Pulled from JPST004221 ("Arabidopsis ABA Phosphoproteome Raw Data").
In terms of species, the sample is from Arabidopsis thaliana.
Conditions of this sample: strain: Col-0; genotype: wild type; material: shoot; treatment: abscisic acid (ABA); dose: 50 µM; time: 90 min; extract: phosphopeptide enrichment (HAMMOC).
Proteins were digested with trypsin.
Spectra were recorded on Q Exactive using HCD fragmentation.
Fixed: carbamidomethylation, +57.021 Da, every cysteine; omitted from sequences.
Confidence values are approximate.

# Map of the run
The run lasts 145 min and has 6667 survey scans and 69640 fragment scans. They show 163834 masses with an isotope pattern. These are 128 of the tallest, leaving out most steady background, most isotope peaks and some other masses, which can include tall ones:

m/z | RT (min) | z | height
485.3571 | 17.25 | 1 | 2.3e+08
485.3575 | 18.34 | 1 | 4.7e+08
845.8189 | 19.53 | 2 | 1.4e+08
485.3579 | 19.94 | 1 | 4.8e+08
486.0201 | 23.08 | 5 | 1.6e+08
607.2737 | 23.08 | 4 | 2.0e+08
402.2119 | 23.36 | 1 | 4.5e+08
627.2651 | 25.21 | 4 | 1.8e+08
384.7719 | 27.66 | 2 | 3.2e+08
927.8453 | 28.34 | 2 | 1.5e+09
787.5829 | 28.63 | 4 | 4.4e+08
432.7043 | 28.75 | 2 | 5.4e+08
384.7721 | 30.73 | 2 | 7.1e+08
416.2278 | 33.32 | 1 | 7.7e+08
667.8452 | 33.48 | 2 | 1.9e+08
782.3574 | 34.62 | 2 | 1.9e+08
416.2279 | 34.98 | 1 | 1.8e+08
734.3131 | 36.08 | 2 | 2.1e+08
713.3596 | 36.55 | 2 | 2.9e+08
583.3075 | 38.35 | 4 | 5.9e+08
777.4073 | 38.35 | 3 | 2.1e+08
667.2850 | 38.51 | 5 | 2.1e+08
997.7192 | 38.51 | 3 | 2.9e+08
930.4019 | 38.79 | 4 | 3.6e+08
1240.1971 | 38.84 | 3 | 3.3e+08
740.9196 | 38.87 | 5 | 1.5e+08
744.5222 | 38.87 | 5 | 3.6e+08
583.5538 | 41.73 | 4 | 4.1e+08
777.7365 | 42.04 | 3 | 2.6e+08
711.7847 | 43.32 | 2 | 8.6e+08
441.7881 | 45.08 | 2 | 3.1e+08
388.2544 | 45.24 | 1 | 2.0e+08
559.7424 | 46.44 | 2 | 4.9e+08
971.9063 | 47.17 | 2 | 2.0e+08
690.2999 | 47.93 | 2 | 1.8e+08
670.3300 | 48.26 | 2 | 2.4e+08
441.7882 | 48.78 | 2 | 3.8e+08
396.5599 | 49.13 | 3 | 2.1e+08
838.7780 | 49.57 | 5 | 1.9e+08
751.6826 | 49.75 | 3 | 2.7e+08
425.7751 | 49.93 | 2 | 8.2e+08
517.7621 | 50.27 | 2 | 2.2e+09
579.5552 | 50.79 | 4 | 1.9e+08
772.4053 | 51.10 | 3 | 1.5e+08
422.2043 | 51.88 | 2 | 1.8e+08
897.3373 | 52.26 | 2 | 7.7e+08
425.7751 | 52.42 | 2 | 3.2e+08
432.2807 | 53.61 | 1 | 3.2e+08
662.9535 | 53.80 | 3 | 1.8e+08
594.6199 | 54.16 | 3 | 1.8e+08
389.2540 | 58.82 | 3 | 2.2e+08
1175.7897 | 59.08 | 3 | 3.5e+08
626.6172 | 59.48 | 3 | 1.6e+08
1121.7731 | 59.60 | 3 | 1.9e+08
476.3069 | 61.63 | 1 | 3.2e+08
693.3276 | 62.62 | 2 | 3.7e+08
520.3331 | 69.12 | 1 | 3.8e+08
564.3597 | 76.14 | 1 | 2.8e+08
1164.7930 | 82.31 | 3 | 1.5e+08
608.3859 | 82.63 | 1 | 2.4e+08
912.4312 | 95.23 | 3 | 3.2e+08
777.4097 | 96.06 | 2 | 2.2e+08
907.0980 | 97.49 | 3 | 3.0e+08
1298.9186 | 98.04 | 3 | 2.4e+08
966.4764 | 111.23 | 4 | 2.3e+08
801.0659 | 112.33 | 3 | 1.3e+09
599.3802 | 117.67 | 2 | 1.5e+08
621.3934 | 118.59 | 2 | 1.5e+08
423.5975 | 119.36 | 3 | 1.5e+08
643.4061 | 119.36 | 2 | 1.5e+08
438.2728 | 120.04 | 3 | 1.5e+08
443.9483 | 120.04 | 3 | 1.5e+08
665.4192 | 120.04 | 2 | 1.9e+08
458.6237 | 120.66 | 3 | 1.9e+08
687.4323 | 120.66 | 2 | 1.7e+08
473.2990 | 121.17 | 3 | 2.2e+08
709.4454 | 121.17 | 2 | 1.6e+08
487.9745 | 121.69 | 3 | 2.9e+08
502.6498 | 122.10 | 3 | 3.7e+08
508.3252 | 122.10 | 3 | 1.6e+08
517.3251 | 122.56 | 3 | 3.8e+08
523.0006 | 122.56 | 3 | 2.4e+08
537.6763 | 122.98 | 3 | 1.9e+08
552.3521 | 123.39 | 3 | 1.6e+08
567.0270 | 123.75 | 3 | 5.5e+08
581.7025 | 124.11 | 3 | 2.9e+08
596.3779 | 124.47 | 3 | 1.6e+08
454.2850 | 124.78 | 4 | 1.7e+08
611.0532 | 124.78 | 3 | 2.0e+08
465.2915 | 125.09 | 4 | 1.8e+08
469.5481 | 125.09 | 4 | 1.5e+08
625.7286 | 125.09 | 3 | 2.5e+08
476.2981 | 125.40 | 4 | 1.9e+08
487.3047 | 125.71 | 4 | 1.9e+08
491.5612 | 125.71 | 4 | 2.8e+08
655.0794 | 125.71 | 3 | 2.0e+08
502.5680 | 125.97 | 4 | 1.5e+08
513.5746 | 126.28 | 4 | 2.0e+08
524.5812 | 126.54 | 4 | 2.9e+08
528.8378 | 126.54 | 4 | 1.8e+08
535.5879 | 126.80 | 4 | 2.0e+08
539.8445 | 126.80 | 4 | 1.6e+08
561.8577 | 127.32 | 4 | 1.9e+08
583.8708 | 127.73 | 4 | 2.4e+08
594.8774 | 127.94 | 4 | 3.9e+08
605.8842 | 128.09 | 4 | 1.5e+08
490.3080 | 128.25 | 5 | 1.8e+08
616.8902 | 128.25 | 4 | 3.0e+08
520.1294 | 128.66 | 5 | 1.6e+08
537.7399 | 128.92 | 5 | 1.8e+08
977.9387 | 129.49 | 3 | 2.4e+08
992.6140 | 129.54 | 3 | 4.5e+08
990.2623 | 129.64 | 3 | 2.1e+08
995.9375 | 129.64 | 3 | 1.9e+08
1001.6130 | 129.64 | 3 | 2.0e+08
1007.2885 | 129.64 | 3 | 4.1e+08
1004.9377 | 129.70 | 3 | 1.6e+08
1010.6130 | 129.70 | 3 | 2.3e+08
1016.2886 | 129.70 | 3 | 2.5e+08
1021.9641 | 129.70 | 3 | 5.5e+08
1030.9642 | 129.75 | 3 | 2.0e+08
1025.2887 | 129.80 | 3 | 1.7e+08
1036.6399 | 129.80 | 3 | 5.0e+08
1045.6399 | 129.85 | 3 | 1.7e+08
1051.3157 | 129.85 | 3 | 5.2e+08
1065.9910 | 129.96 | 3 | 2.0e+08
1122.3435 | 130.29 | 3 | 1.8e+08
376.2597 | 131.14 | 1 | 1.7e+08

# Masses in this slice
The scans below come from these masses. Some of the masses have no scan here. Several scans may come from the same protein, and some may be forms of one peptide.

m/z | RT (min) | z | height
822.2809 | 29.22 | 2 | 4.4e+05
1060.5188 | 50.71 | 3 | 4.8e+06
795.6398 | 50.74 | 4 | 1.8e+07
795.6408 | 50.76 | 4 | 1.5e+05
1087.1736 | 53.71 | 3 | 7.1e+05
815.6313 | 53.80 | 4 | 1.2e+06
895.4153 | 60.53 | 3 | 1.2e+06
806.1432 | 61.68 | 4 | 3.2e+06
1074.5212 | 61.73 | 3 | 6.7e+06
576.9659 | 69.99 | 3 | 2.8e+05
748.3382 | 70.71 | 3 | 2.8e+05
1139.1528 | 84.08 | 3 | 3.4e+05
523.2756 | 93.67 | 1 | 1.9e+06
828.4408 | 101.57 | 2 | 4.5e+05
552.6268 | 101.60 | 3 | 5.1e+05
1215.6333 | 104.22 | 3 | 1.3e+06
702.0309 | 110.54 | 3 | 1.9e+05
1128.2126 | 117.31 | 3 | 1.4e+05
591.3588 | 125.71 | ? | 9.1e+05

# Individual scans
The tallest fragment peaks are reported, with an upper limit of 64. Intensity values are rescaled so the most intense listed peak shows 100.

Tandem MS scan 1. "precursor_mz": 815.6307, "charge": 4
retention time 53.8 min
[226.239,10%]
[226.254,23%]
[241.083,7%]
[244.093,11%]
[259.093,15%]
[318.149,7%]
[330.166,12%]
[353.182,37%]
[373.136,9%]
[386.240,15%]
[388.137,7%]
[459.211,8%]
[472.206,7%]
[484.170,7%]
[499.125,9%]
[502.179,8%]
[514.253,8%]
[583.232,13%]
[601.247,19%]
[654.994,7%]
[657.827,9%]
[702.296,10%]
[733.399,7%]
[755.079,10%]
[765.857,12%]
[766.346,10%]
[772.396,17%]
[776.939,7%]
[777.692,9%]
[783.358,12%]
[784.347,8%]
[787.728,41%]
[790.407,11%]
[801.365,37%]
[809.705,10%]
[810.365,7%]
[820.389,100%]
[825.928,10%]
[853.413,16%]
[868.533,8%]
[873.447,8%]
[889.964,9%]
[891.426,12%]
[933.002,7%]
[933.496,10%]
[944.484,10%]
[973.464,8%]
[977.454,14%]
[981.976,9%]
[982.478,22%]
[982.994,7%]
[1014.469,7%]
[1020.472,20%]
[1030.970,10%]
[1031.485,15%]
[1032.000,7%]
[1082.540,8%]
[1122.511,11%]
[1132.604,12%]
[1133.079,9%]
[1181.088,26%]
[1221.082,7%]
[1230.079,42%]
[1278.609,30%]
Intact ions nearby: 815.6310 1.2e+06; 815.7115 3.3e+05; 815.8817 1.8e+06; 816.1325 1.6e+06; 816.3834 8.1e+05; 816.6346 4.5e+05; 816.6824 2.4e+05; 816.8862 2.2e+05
Suggested sequence: SIEEENVPTTVDS[+79.9663]GAADTTVKS[+79.9663]PEKKPAAK
Probability: 0.60
Next best: SIEEENVPTTVDS[+79.9663]GAADT[+79.9663]TVKSPEKKPAAK [0.15]; SIEEENVPTTVDS[+79.9663]GAADTT[+79.9663]VKSPEKKPAAK [0.15]
Same sequence; the site is what is uncertain.
Ions assigned, taking the likeliest candidate:
* 386.240 = y4
* 868.533 = y8
* 790.407 = y14(2+)
* 825.928 = y15(2+)
* 889.964 = y17(2+)
* 973.464 = y18(2+)
* 1030.970 = y19(2+)
* 1230.079 = y23(2+)
* 820.389 = y23(3+)
* 853.413 = y24(3+)
* 891.426 = y25(3+)
* 977.454 = y27(3+)
* 1020.472 = y28(3+)
* 330.166 = b3
* 459.211 = b4
* 702.296 = b6
* 801.365 = b7
* 776.939 = y15-H3PO4(2+)
* 981.976 = y19-H3PO4(2+)
* 1122.511 = y21-NH3(2+)
* 1181.088 = y23-H3PO4(2+)
* 1221.082 = y23-H2O(2+)
* 783.358 = b7-H2O
* 241.083 = EE-H2O internal
* 244.093 = EN internal
* 259.093 = EE internal
* 373.136 = EEN internal
* 388.137 = EEE internal
* 472.206 = EENV internal
* 502.179 = EEEN internal
* 514.253 = PTTVD internal

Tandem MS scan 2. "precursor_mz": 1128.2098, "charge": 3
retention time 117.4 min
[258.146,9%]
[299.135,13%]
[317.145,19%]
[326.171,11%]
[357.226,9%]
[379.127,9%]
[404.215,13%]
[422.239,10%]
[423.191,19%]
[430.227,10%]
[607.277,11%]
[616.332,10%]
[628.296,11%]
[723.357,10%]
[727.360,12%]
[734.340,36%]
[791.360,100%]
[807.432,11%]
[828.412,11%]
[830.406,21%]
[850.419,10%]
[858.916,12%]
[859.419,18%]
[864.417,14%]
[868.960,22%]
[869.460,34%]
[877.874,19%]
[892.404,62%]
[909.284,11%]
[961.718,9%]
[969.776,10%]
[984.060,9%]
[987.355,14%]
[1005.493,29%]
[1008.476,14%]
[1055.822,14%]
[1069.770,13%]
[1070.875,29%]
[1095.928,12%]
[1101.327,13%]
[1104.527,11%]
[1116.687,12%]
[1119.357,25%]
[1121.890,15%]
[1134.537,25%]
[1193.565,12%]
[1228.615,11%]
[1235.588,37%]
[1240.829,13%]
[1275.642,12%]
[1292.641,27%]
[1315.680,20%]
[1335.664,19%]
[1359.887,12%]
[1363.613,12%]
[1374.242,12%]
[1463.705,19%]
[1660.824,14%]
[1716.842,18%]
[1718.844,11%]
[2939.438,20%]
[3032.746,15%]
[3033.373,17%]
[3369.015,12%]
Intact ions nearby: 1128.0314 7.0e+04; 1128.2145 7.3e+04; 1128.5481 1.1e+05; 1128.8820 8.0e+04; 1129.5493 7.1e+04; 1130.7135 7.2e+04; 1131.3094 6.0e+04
Suggested sequence: SASAIESFASELVESSAGPVEVTELTGPDVM[+15.9949]EK
Probability: 0.90
Next best: none found
Ions assigned:
* 423.191 = y3
* 734.340 = y6
* 791.360 = y7
* 892.404 = y8
* 1005.493 = y9
* 1134.537 = y10
* 1235.588 = y11
* 1463.705 = y13
* 830.406 = y15(2+)
* 1716.842 = y16
* 858.916 = y16(2+)
* 317.145 = b4
* 430.227 = b5
* 864.417 = b9
* 1193.565 = b12
* 1292.641 = b13
* 258.146 = y2-H2O
* 727.360 = y7-CH4SO
* 828.412 = y8-CH4SO
* 723.357 = y13-H2O(2+)
* 850.419 = y16-NH3(2+)
* 299.135 = b4-H2O
* 628.296 = b7-H2O
* 326.171 = PVE internal
* 859.419 = y16(2+) isotope

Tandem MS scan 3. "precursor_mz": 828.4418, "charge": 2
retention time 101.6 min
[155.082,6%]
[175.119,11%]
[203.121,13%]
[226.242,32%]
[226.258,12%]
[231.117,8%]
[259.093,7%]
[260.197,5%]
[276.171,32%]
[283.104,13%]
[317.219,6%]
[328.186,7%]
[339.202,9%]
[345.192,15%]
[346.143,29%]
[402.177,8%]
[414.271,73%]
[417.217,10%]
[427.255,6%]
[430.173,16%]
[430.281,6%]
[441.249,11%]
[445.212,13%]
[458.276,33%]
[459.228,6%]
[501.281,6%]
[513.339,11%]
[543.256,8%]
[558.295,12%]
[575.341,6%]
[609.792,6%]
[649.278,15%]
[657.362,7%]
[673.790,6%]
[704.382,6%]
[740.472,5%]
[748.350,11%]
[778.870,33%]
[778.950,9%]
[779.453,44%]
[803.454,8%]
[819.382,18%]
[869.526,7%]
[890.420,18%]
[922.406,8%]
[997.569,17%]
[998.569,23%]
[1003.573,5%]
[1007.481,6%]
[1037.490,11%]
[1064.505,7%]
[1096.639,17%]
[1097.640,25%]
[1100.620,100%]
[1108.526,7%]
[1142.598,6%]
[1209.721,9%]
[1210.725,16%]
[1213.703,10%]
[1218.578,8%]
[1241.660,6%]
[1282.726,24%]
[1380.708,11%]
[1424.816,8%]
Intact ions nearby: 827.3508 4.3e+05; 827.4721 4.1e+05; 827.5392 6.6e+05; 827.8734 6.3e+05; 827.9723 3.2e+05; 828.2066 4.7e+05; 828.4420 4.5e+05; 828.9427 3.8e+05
Suggested sequence: FKS[+79.9663]IPSIVELDSLK
Probability: 0.99
Next best: none found
Ions assigned:
* 260.197 = y2
* 575.341 = y5
* 704.382 = y6
* 803.454 = y7
* 1003.573 = y9
* 1100.620 = y10
* 1213.703 = y11
* 1380.708 = y12
* 276.171 = b2
* 1282.726 = y12-H3PO4
* 345.192 = b3-H3PO4
* 458.276 = b4-H3PO4
* 1064.505 = b9-NH3
* 1096.639 = b10-H3PO4
* 779.453 = parent-H3PO4(2+)

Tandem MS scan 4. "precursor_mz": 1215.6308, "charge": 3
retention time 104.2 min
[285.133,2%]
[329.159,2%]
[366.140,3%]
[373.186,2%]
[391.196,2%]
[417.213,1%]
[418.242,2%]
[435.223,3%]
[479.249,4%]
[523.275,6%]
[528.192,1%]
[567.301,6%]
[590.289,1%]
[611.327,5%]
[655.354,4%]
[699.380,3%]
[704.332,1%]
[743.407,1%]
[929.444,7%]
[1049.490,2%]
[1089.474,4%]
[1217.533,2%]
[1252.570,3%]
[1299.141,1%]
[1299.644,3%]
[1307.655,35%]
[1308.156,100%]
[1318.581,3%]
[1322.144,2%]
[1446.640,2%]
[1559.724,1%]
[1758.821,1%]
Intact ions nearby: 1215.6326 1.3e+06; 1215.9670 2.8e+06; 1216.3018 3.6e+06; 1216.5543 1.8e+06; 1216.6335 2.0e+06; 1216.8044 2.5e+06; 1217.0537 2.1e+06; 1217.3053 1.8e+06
Suggested sequence: no reliable match

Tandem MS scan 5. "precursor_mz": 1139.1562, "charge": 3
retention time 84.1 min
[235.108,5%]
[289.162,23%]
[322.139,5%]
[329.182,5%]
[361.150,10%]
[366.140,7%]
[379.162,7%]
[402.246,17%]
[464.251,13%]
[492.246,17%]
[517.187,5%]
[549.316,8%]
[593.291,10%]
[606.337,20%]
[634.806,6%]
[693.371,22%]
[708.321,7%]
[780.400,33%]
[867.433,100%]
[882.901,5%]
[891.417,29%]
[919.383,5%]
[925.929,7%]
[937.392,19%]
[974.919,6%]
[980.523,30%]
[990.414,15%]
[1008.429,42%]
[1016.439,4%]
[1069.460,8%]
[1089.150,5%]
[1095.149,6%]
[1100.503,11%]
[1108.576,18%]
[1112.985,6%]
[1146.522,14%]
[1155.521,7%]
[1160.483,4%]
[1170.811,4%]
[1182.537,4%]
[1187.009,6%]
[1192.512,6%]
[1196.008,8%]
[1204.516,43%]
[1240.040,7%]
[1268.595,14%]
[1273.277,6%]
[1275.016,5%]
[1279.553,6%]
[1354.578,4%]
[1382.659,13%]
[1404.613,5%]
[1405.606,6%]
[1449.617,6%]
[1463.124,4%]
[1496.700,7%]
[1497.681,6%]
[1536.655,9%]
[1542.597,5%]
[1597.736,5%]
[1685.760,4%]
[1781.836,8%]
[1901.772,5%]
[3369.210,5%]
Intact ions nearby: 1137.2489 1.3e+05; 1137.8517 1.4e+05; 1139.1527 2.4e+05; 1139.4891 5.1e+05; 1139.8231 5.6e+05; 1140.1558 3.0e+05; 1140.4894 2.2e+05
Suggested sequence: AYSGITDGGDAPSSSTS[+79.9663]PSTNNCQISSSGFLNR
Probability: 0.95
Next best: none found
Ions assigned:
* 289.162 = y2
* 402.246 = y3
* 549.316 = y4
* 606.337 = y5
* 693.371 = y6
* 780.400 = y7
* 867.433 = y8
* 980.523 = y9
* 1108.576 = y10
* 634.806 = y11(2+)
* 1382.659 = y12
* 1496.700 = y13
* 1597.736 = y14
* 1781.836 = y16
* 891.417 = y16(2+)
* 974.919 = y17(2+)
* 1204.516 = y22(2+)
* 1240.040 = y23(2+)
* 1354.578 = y26(2+)
* 235.108 = b2
* 322.139 = b3
* 379.162 = b4
* 492.246 = b5
* 593.291 = b6
* 708.321 = b7
* 937.392 = b10
* 1008.429 = b11
* 1192.512 = b13
* 1279.553 = b14
* 882.901 = y16-NH3(2+)
* 925.929 = y17-H3PO4(2+)
* 1016.439 = y18-H2O(2+)
* 1155.521 = y22-H3PO4(2+)
* 1196.008 = y22-NH3(2+)
* 361.150 = b4-H2O
* 919.383 = b10-H2O
* 990.414 = b11-H2O
* 1449.617 = b16-H2O
* 1536.655 = b17-H3PO4
* 464.251 = a5
* 329.182 = QIS internal
* 517.187 = NNCQ internal

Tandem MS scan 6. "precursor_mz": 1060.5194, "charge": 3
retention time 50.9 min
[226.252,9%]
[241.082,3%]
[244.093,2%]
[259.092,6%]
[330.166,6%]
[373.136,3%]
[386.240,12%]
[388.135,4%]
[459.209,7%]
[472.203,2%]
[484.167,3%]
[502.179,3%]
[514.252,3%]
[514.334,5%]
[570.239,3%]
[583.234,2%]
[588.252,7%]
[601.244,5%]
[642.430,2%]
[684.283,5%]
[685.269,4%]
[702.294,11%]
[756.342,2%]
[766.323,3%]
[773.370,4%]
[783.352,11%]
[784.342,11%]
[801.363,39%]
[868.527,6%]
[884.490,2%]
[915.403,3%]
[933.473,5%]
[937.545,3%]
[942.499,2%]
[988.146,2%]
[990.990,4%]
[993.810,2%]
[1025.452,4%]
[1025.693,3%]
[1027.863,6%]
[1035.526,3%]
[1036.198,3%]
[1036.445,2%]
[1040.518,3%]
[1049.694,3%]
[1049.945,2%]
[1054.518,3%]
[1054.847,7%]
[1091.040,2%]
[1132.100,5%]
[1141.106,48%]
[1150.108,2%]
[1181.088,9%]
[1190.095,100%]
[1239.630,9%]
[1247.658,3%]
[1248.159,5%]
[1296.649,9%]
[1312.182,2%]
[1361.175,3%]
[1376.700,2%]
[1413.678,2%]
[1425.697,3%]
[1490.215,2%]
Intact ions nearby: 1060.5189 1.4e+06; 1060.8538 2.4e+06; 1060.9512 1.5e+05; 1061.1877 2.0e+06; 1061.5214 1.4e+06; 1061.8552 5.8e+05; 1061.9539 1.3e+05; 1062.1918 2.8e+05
Suggested sequence: SIEEENVPTTVDSGAADTTVKS[+79.9663]PEKKPAAK
Probability: 0.98
Next best: none found
Ions assigned:
* 386.240 = y4
* 514.334 = y5
* 642.430 = y6
* 868.527 = y8
* 1035.526 = y9
* 933.473 = y18(2+)
* 990.990 = y19(2+)
* 1040.518 = y20(2+)
* 1091.040 = y21(2+)
* 1190.095 = y23(2+)
* 1239.630 = y24(2+)
* 1296.649 = y25(2+)
* 1361.175 = y26(2+)
* 1425.697 = y27(2+)
* 1490.215 = y28(2+)
* 993.810 = y28(3+)
* 330.166 = b3
* 459.209 = b4
* 588.252 = b5
* 702.294 = b6
* 801.363 = b7
* 937.545 = y9-H3PO4
* 884.490 = y18-H3PO4(2+)
* 1141.106 = y23-H3PO4(2+)
* 1181.088 = y23-H2O(2+)
* 1247.658 = y25-H3PO4(2+)
* 1312.182 = y26-H3PO4(2+)
* 1376.700 = y27-H3PO4(2+)
* 570.239 = b5-H2O
* 684.283 = b6-H2O
* 685.269 = b6-NH3
* 783.352 = b7-H2O
* 784.342 = b7-NH3
* 773.370 = a7
* 1027.863 = parent-H3PO4(3+)
* 1054.518 = parent-H2O(3+)
* 1054.847 = parent-NH3(3+)
* 241.082 = EE-H2O internal
* 244.093 = EN internal
* 259.092 = EE internal
* 373.136 = EEN internal
* 388.135 = EEE internal
* 472.203 = EENV internal
* 502.179 = EEEN internal
* 514.252 = PTTVD internal
* 1248.159 = y25-H3PO4(2+) isotope

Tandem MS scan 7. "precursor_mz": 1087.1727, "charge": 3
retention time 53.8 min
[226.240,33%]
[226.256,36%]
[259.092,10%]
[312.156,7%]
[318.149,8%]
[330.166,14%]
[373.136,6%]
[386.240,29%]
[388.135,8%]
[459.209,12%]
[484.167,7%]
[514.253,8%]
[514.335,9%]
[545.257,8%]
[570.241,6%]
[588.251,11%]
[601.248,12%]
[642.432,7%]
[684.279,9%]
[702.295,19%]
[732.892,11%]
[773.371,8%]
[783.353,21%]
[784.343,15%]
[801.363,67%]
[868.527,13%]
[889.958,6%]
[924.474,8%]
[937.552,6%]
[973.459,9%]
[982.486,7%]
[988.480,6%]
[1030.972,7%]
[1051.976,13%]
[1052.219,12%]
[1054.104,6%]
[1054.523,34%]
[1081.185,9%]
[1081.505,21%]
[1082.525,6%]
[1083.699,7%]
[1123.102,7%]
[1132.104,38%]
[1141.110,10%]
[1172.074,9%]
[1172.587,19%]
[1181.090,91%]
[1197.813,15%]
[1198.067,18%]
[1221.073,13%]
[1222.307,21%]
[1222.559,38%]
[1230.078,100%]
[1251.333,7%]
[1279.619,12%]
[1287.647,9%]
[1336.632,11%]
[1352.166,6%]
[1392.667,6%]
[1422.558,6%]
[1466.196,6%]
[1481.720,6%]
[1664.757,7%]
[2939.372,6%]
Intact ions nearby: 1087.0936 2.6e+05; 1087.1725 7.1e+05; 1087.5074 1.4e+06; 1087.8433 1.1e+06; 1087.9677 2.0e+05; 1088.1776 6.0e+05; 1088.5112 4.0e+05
Compared with scan 6, the neutral mass is about 79.96 Da heavier. Shared peaks include that scan's b4, b5, b6, b7, y4, y5, y6 and y8. Shifted by that mass, divided by the ion's charge: that scan's y18(2+) to 973.459, y19(2+) to 1030.972, y23(2+) to 1230.078, y24(2+) to 1279.619, y25(2+) to 1336.632.
Suggested sequence: SIEEENVPTTVDS[+79.9663]GAADTTVKS[+79.9663]PEKKPAAK
Probability: 0.80
Next best: something else [0.20]
Ions assigned:
* 386.240 = y4
* 514.335 = y5
* 642.432 = y6
* 868.527 = y8
* 732.892 = y13(2+)
* 889.958 = y17(2+)
* 973.459 = y18(2+)
* 1030.972 = y19(2+)
* 1230.078 = y23(2+)
* 1279.619 = y24(2+)
* 1336.632 = y25(2+)
* 330.166 = b3
* 459.209 = b4
* 588.251 = b5
* 702.295 = b6
* 801.363 = b7
* 937.552 = y9-H3PO4
* 924.474 = y18-H3PO4(2+)
* 1181.090 = y23-H3PO4(2+)
* 1221.073 = y23-H2O(2+)
* 1287.647 = y25-H3PO4(2+)
* 1352.166 = y26-H3PO4(2+)
* 312.156 = b3-H2O
* 570.241 = b5-H2O
* 684.279 = b6-H2O
* 783.353 = b7-H2O
* 784.343 = b7-NH3
* 773.371 = a7
* 1054.523 = parent-H3PO4(3+)
* 1081.505 = parent-NH3(3+)
* 259.092 = EE internal
* 373.136 = EEN internal
* 388.135 = EEE internal
* 514.253 = PTTVD internal

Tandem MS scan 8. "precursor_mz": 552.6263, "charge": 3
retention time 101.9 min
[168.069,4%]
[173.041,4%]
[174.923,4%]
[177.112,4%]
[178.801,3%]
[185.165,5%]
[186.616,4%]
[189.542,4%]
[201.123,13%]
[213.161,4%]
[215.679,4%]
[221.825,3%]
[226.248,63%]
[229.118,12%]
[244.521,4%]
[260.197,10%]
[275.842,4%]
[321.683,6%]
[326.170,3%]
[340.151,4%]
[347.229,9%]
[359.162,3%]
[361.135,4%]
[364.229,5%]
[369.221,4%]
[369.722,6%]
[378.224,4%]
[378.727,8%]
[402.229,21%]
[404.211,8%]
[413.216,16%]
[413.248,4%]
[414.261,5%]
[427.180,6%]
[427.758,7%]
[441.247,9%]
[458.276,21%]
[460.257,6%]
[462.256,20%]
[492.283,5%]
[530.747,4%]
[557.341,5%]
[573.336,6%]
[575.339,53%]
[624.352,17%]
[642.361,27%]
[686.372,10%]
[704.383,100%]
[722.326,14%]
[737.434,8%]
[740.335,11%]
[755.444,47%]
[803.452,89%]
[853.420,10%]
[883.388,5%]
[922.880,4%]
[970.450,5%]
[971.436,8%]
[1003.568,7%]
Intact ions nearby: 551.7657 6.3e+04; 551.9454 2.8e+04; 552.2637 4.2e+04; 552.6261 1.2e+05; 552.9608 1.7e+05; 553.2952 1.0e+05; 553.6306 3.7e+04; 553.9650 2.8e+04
The same neutral mass as scan 3, in a different charge state and at about the same time. The peaks in common include scan 3's y2, y5, y6, y7 and y9.
Suggested sequence: FKS[+79.9663]IPSIVELDSLK
Probability: 0.98
Next best: none found
Ions assigned:
* 260.197 = y2
* 347.229 = y3
* 462.256 = y4
* 575.339 = y5
* 704.383 = y6
* 803.452 = y7
* 402.229 = y7(2+)
* 1003.568 = y9
* 740.335 = b6
* 853.420 = b7
* 686.372 = y6-H2O
* 458.276 = b4-H3PO4
* 642.361 = b6-H3PO4
* 722.326 = b6-H2O
* 321.683 = b6-H3PO4(2+)
* 755.444 = b7-H3PO4
* 378.224 = b7-H3PO4(2+)
* 427.758 = b8-H3PO4(2+)
* 492.283 = b9-H3PO4(2+)
* 185.165 = IV-CO internal
* 201.123 = SI internal
* 213.161 = IV internal
* 229.118 = VE internal

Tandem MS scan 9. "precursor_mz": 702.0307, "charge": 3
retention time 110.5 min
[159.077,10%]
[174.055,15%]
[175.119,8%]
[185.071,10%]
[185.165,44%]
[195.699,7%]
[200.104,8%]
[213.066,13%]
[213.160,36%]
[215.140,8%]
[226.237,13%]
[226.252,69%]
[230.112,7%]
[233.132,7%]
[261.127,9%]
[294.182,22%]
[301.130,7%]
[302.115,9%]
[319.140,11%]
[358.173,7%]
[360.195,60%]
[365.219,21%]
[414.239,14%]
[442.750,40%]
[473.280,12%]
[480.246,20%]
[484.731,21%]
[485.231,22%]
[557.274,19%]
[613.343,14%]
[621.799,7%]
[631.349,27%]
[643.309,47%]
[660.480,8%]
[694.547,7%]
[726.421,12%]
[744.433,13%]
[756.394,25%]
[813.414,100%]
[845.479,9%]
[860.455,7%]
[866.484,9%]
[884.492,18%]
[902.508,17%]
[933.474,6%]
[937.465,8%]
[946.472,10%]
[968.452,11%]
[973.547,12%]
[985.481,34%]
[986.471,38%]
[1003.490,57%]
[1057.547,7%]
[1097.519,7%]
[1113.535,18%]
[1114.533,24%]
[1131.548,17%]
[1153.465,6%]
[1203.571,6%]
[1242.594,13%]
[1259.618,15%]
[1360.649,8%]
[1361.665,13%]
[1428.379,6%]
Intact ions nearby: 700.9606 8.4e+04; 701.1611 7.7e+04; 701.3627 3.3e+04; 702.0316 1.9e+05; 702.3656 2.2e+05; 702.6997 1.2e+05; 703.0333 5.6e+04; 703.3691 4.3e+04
Suggested sequence: IVM[+15.9949]IGTLTGAQW[+3.9949]GLYDAFK
Probability: 0.90
Next best: none found
Ions assigned:
* 294.182 = y2
* 365.219 = y3
* 480.246 = y4
* 643.309 = y5
* 756.394 = y6
* 813.414 = y7
* 1003.490 = y8
* 1131.548 = y9
* 1259.618 = y11
* 1360.649 = y12
* 946.472 = y17(2+)
* 213.160 = b2
* 360.195 = b3
* 473.280 = b4
* 631.349 = b6
* 744.433 = b7
* 845.479 = b8
* 902.508 = b9
* 973.547 = b10
* 985.481 = y8-H2O
* 986.471 = y8-NH3
* 1113.535 = y9-H2O
* 557.274 = y9-H2O(2+)
* 621.799 = y11-NH3(2+)
* 937.465 = y17-H2O(2+)
* 613.343 = b6-H2O
* 726.421 = b7-H2O
* 884.492 = b9-H2O
* 185.165 = a2
* 159.077 = GT internal
* 200.104 = AQ internal
* 215.140 = TL internal
* 230.112 = TGA internal
* 233.132 = M[+15.9949]I-CO internal
* 261.127 = M[+15.9949]I internal
* 319.140 = QW[+3.9949] internal
* 358.173 = TGAQ internal
* 1114.533 = y9-H2O isotope

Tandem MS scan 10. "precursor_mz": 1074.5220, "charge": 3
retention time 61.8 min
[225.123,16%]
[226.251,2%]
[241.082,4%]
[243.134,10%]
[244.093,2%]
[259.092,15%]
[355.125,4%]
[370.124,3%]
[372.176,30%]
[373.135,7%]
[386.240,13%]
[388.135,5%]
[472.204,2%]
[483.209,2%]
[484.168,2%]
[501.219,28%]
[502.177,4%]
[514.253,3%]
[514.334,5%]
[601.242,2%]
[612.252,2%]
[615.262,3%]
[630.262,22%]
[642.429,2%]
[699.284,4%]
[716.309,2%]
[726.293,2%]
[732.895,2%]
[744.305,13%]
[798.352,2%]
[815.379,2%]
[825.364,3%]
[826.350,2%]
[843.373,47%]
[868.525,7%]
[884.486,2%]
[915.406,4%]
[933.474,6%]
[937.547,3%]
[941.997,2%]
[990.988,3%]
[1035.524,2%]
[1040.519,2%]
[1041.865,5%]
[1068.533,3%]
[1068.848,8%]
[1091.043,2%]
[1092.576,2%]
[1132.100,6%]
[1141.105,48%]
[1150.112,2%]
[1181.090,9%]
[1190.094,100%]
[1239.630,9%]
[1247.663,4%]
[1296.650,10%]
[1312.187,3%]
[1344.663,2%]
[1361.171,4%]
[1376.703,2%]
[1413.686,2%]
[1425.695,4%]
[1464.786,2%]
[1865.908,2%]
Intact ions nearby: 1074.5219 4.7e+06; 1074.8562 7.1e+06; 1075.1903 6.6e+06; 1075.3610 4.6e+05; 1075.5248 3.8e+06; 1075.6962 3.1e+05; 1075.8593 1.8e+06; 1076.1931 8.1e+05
Compared with scan 6, the neutral mass is about 42.01 Da heavier. Recurring here: that scan's y19(2+), y20(2+), y21(2+), y23(2+), y24(2+), y25(2+), y26(2+) and y27(2+). Moved by the same mass: scan 6's b3 to 372.176, b4 to 501.219, b5 to 630.262, b6 to 744.305, b7 to 843.373.
Suggested sequence: [+42.0106]-SIEEENVPTTVDSGAADTTVKS[+79.9663]PEKKPAAK
Probability: 0.98
Next best: none found
Ions assigned:
* 386.240 = y4
* 514.334 = y5
* 642.429 = y6
* 868.525 = y8
* 1035.524 = y9
* 1464.786 = y13
* 732.895 = y13(2+)
* 933.474 = y18(2+)
* 990.988 = y19(2+)
* 1040.519 = y20(2+)
* 1091.043 = y21(2+)
* 1190.094 = y23(2+)
* 1239.630 = y24(2+)
* 1296.650 = y25(2+)
* 1361.171 = y26(2+)
* 1425.695 = y27(2+)
* 243.134 = b2
* 372.176 = b3
* 501.219 = b4
* 630.262 = b5
* 744.305 = b6
* 843.373 = b7
* 937.547 = y9-H3PO4
* 884.486 = y18-H3PO4(2+)
* 941.997 = y19-H3PO4(2+)
* 1092.576 = y22-H3PO4(2+)
* 1141.105 = y23-H3PO4(2+)
* 1181.090 = y23-H2O(2+)
* 1247.663 = y25-H3PO4(2+)
* 1312.187 = y26-H3PO4(2+)
* 1376.703 = y27-H3PO4(2+)
* 225.123 = b2-H2O
* 483.209 = b4-H2O
* 612.252 = b5-H2O
* 726.293 = b6-H2O
* 825.364 = b7-H2O
* 826.350 = b7-NH3
* 716.309 = a6
* 815.379 = a7
* 1041.865 = parent-H3PO4(3+)
* 1068.848 = parent-NH3(3+)
* 241.082 = EE-H2O internal
* 244.093 = EN internal
* 259.092 = EE internal
* 355.125 = EEN-H2O internal
* 370.124 = EEE-H2O internal
* 373.135 = EEN internal
* 388.135 = EEE internal
* 472.204 = EENV internal
* 502.177 = EEEN internal
* 514.253 = PTTVD internal

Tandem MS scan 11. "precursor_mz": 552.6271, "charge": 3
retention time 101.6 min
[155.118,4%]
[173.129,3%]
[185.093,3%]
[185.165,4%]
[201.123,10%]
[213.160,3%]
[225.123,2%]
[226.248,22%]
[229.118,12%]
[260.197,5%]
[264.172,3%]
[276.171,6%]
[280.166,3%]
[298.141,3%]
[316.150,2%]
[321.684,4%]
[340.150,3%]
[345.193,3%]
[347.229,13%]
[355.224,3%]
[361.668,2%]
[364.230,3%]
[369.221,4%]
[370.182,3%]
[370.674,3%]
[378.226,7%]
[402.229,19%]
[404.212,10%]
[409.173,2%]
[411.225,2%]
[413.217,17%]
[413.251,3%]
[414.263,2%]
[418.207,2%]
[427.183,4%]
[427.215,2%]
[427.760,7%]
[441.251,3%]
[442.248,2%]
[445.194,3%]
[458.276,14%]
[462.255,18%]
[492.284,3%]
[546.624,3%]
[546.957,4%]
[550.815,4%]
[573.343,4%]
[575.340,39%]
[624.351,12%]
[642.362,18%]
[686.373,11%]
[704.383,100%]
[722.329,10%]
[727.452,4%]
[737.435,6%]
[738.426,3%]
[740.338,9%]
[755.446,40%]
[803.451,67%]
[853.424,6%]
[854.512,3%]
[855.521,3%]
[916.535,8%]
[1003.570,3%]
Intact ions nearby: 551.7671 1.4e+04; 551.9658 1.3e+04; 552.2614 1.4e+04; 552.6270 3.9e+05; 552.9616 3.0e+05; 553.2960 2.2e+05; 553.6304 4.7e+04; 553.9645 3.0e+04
Same precursor as scan 8 and at about the same time. Recurring here: that scan's y2, y3, y4, y5, y6, y7, y7(2+) and y9.
Suggested sequence: FKS[+79.9663]IPSIVELDSLK
Probability: 0.99
Next best: none found
Ions assigned:
* 260.197 = y2
* 347.229 = y3
* 462.255 = y4
* 575.340 = y5
* 704.383 = y6
* 803.451 = y7
* 402.229 = y7(2+)
* 916.535 = y8
* 1003.570 = y9
* 550.815 = y10(2+)
* 276.171 = b2
* 740.338 = b6
* 370.674 = b6(2+)
* 853.424 = b7
* 427.215 = b7(2+)
* 686.373 = y6-H2O
* 345.193 = b3-H3PO4
* 458.276 = b4-H3PO4
* 642.362 = b6-H3PO4
* 722.329 = b6-H2O
* 321.684 = b6-H3PO4(2+)
* 361.668 = b6-H2O(2+)
* 755.446 = b7-H3PO4
* 378.226 = b7-H3PO4(2+)
* 418.207 = b7-H2O(2+)
* 854.512 = b8-H3PO4
* 427.760 = b8-H3PO4(2+)
* 492.284 = b9-H3PO4(2+)
* 546.624 = parent-H2O(3+)
* 546.957 = parent-NH3(3+)
* 173.129 = SI-CO internal
* 185.093 = PS internal
* 185.165 = IV-CO internal
* 201.123 = SI internal
* 213.160 = IV internal
* 229.118 = VE internal
* 298.141 = LDS-H2O internal
* 316.150 = LDS internal
* 445.194 = ELDS internal
* 855.521 = b8-H3PO4 isotope

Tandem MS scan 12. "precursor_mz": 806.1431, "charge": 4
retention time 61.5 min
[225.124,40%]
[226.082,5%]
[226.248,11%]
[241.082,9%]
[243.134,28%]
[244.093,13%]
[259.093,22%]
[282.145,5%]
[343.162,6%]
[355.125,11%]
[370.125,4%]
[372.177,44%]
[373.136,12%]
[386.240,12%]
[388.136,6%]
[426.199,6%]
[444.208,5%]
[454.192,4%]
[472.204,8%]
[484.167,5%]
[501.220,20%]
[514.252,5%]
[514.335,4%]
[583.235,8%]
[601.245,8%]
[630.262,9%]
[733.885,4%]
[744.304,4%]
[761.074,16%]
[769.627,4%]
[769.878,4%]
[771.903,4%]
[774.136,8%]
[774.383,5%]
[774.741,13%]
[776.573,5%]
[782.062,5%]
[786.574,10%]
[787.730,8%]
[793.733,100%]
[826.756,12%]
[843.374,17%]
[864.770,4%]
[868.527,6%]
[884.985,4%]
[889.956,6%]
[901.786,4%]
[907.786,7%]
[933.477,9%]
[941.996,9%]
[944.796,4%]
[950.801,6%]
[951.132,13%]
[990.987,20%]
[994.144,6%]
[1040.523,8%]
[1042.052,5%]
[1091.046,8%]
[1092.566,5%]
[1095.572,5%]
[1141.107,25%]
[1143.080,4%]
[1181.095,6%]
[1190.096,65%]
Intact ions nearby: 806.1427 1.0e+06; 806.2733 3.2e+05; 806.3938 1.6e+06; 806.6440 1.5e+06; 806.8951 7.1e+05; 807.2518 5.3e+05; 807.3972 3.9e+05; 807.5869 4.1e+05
Same neutral mass as scan 10, in a different charge state and at about the same time. Recurring here: scan 10's y4, y5, y8, y18(2+), y19(2+), y20(2+), y21(2+) and y23(2+).
Suggested sequence: [+42.0106]-SIEEENVPTTVDSGAADTTVKS[+79.9663]PEKKPAAK
Probability: 0.80
Next best: [+42.0106]-SIEEENVPTTVDSGAADTT[+79.9663]VKSPEKKPAAK [0.10]; [+42.0106]-SIEEENVPTTVDSGAADT[+79.9663]TVKSPEKKPAAK [0.10]
Same sequence; the site is what is uncertain.
Ions assigned, taking the likeliest candidate:
* 386.240 = y4
* 514.335 = y5
* 868.527 = y8
* 889.956 = y17(2+)
* 933.477 = y18(2+)
* 990.987 = y19(2+)
* 1040.523 = y20(2+)
* 1091.046 = y21(2+)
* 1190.096 = y23(2+)
* 793.733 = y23(3+)
* 826.756 = y24(3+)
* 864.770 = y25(3+)
* 907.786 = y26(3+)
* 950.801 = y27(3+)
* 243.134 = b2
* 372.177 = b3
* 501.220 = b4
* 630.262 = b5
* 744.304 = b6
* 843.374 = b7
* 941.996 = y19-H3PO4(2+)
* 1042.052 = y21-H3PO4(2+)
* 1141.107 = y23-H3PO4(2+)
* 1181.095 = y23-H2O(2+)
* 225.124 = b2-H2O
* 226.082 = EN-H2O internal
* 241.082 = EE-H2O internal
* 244.093 = EN internal
* 259.093 = EE internal
* 343.162 = ENV internal
* 355.125 = EEN-H2O internal
* 370.125 = EEE-H2O internal
* 373.136 = EEN internal
* 388.136 = EEE internal
* 472.204 = EENV internal
* 514.252 = PTTVD internal
* 951.132 = y27(3+) isotope

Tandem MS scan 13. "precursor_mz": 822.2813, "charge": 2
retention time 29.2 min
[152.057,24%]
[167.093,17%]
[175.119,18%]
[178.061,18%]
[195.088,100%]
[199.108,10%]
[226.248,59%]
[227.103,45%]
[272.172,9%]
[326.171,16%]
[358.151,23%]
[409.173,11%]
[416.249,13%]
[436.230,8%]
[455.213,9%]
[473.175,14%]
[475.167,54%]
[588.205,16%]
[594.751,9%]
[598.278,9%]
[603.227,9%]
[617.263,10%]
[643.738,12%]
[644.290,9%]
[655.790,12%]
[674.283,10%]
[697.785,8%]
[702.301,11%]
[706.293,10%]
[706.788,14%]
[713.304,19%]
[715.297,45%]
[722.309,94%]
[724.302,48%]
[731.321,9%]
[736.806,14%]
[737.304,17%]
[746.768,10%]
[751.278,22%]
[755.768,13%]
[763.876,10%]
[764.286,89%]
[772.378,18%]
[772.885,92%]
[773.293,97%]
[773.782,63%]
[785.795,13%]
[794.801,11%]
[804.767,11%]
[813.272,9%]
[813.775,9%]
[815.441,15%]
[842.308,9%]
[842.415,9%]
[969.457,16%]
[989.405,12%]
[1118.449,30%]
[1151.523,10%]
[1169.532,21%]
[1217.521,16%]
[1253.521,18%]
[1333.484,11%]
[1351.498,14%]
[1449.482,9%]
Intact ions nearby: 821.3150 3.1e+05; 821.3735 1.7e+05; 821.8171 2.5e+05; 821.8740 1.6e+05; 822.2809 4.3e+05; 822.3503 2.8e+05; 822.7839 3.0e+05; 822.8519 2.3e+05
Suggested sequence: GHYDDNS[+79.9663]ATS[+79.9663]FNR
Probability: 0.55
Next best: GHYDDNSAT[+79.9663]S[+79.9663]FNR [0.40]
Same sequence; the site is what is uncertain.
Ions assigned, taking the likeliest candidate:
* 175.119 = y1
* 436.230 = y3
* 603.227 = y4
* 1449.482 = y11
* 195.088 = b2
* 358.151 = b3
* 473.175 = b4
* 588.205 = b5
* 1351.498 = y11-H3PO4
* 842.308 = b8-H3PO4
* 167.093 = a2
* 773.293 = parent-H3PO4(2+)
* 813.272 = parent-H2O(2+)
* 813.775 = parent-H2O(2+) isotope

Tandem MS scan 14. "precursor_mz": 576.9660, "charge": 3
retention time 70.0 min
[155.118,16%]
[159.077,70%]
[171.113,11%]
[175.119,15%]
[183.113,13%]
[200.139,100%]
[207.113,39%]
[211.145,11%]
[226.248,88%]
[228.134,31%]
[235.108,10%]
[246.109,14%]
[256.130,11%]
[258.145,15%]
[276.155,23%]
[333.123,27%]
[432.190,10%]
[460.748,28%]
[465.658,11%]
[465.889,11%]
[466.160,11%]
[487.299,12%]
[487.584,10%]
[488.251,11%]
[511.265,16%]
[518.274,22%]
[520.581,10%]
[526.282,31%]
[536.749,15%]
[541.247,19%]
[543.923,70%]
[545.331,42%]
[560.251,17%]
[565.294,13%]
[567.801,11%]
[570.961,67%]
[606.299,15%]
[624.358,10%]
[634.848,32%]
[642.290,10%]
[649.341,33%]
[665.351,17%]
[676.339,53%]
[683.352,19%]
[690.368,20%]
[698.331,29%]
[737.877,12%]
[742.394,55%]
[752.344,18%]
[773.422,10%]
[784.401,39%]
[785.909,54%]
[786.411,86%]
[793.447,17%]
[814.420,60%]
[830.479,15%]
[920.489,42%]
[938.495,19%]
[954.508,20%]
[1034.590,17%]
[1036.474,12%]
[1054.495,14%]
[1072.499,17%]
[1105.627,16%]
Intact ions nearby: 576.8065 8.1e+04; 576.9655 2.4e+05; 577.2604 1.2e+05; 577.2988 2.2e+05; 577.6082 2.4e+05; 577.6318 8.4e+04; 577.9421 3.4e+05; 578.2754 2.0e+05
Suggested sequence: TGSSQYAIQKFIEEK
Probability: 0.99
Next best: none found
Ions assigned:
* 276.155 = y2
* 665.351 = y5
* 793.447 = y6
* 1034.590 = y8
* 1105.627 = y9
* 634.848 = y10(2+)
* 742.394 = y12(2+)
* 785.909 = y13(2+)
* 814.420 = y14(2+)
* 159.077 = b2
* 246.109 = b3
* 258.145 = y2-H2O
* 690.368 = y11-NH3(2+)
* 570.961 = parent-H2O(3+)
* 786.411 = y13(2+) isotope

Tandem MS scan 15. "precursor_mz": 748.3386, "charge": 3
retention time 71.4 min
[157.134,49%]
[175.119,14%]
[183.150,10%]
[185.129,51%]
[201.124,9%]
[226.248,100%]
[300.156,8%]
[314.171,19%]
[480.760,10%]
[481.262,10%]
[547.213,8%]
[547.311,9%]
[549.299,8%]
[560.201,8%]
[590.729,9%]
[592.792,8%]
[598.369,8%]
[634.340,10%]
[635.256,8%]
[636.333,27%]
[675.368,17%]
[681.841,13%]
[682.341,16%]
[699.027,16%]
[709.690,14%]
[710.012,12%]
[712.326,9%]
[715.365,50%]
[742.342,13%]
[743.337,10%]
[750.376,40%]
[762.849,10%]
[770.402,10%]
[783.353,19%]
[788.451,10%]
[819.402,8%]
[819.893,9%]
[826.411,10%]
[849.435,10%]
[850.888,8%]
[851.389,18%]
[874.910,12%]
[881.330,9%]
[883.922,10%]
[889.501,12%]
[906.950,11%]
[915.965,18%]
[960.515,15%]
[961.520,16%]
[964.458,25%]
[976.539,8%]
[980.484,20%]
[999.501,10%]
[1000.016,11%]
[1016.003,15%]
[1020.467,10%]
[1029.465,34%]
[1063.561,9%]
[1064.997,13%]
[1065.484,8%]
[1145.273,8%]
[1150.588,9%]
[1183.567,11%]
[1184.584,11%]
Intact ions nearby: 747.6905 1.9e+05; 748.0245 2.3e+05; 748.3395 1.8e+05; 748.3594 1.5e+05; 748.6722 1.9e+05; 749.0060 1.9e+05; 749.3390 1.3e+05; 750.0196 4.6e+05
Suggested sequence: S[+79.9663]IEEENVPTTVDSGAADTTVK
Probability: 0.60
Next best: something else [0.40]
Ions assigned:
* 634.340 = y6
* 849.435 = y9
* 964.458 = y10
* 681.841 = y14(2+)
* 881.330 = b7
* 783.353 = b7-H3PO4
* 682.341 = y14(2+) isotope

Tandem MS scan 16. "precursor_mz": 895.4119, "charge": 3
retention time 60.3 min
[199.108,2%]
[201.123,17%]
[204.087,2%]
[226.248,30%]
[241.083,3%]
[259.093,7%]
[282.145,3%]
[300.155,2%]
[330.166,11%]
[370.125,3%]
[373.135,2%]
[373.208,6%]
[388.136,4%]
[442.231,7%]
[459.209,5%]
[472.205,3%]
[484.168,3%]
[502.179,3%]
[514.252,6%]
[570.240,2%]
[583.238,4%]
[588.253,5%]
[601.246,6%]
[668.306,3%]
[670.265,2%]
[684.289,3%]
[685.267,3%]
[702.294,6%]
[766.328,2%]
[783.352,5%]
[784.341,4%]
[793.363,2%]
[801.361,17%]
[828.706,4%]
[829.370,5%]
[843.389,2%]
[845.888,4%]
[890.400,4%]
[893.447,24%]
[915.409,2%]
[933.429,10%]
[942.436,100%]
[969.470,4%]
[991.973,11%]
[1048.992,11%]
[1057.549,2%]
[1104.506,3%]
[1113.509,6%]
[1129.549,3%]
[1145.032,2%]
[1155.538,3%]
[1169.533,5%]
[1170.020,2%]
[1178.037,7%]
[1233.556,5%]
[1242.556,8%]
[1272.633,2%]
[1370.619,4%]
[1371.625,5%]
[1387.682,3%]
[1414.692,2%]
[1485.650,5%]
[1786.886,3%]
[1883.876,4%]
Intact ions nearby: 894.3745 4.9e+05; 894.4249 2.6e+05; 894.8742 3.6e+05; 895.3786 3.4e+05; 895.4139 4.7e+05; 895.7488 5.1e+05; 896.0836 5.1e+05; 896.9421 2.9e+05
Relative to scan 6, the neutral mass is about 495.32 Da lighter. The peaks in common include scan 6's b3, b4, b5, b6 and b7. Shifted by that mass, divided by the ion's charge: that scan's y8 to 373.208 (y3 here), y21(2+) to 843.389 (y16(2+) here), y23(2+) to 942.436 (y18(2+) here), y24(2+) to 991.973 (y19(2+) here), y25(2+) to 1048.992 (y20(2+) here).
Suggested sequence: SIEEENVPTTVDSGAADTTVKS[+79.9663]PEK
Probability: 0.98
Next best: none found
Ions assigned:
* 373.208 = y3
* 668.306 = y5
* 969.470 = y8
* 1155.538 = y10
* 1370.619 = y13
* 1485.650 = y14
* 843.389 = y16(2+)
* 1883.876 = y18
* 942.436 = y18(2+)
* 991.973 = y19(2+)
* 1048.992 = y20(2+)
* 1113.509 = y21(2+)
* 1178.037 = y22(2+)
* 1242.556 = y23(2+)
* 828.706 = y23(3+)
* 201.123 = b2
* 330.166 = b3
* 459.209 = b4
* 588.253 = b5
* 702.294 = b6
* 801.361 = b7
* 442.231 = y4-H3PO4
* 1057.549 = y10-H3PO4
* 1272.633 = y13-H3PO4
* 1387.682 = y14-H3PO4
* 893.447 = y18-H3PO4(2+)
* 933.429 = y18-H2O(2+)
* 1104.506 = y21-H2O(2+)
* 1169.533 = y22-NH3(2+)
* 1233.556 = y23-H2O(2+)
* 570.240 = b5-H2O
* 684.289 = b6-H2O
* 685.267 = b6-NH3
* 783.352 = b7-H2O
* 784.341 = b7-NH3
* 199.108 = PT internal
* 241.083 = EE-H2O internal
* 259.093 = EE internal
* 282.145 = PTT-H2O internal
* 300.155 = PTT internal
* 370.125 = EEE-H2O internal
* 373.135 = EEN internal
* 388.136 = EEE internal
* 472.205 = EENV internal
* 502.179 = EEEN internal
* 514.252 = PTTVD internal
* 1371.625 = y13 isotope

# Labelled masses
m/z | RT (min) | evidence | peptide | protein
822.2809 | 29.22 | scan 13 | GHYDDNS[+79.9663]ATS[+79.9663]FNR (site uncertain) | ARF7
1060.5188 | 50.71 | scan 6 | SIEEENVPTTVDSGAADTTVKS[+79.9663]PEKKPAAK | At2g30620
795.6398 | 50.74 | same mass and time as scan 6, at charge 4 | SIEEENVPTTVDSGAADTTVKS[+79.9663]PEKKPAAK | At2g30620
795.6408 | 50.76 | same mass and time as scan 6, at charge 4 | SIEEENVPTTVDSGAADTTVKS[+79.9663]PEKKPAAK | At2g30620
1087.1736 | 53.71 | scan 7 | SIEEENVPTTVDS[+79.9663]GAADTTVKS[+79.9663]PEKKPAAK (uncertain) | At2g30620, if the peptide is right
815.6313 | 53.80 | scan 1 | SIEEENVPTTVDS[+79.9663]GAADTTVKS[+79.9663]PEKKPAAK (site uncertain) | At2g30620
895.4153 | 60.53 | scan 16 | SIEEENVPTTVDSGAADTTVKS[+79.9663]PEK | At2g30620
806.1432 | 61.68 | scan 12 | [+42.0106]-SIEEENVPTTVDSGAADTTVKS[+79.9663]PEKKPAAK (site uncertain) | At2g30620
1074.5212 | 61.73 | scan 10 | [+42.0106]-SIEEENVPTTVDSGAADTTVKS[+79.9663]PEKKPAAK | At2g30620
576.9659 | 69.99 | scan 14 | TGSSQYAIQKFIEEK | At2g30620 (or a close relative)
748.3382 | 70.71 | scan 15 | S[+79.9663]IEEENVPTTVDSGAADTTVK (uncertain) | At2g30620, if the peptide is right
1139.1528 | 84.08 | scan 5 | AYSGITDGGDAPSSSTS[+79.9663]PSTNNCQISSSGFLNR | ARF7
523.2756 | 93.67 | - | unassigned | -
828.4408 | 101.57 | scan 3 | FKS[+79.9663]IPSIVELDSLK | UGP1 (or a close relative)
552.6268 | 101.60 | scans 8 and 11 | FKS[+79.9663]IPSIVELDSLK | UGP1 (or a close relative)
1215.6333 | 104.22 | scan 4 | unassigned | -
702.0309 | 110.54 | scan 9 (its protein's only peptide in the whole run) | IVM[+15.9949]IGTLTGAQW[+3.9949]GLYDAFK | MPT3 (rests on one peptide)
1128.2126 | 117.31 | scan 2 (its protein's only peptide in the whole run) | SASAIESFASELVESSAGPVEVTELTGPDVM[+15.9949]EK | PDIL2-3 (rests on one peptide)
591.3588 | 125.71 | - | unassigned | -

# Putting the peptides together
- Scans 1, 6, 10, 12, 14 and 16: 3 peptides of Histone H1.2 (At2g30620, P26569). These scans cover residues 2-31 and 80-94 of its 273 residues. 1 of the peptides could also come from a close relative. Scans 7 and 15 may belong here too.
- Scans 5 and 13: 2 peptides of Auxin response factor 7 (ARF7, P93022). These scans cover residues 830-862 and 1152-1164 of its 1164 residues.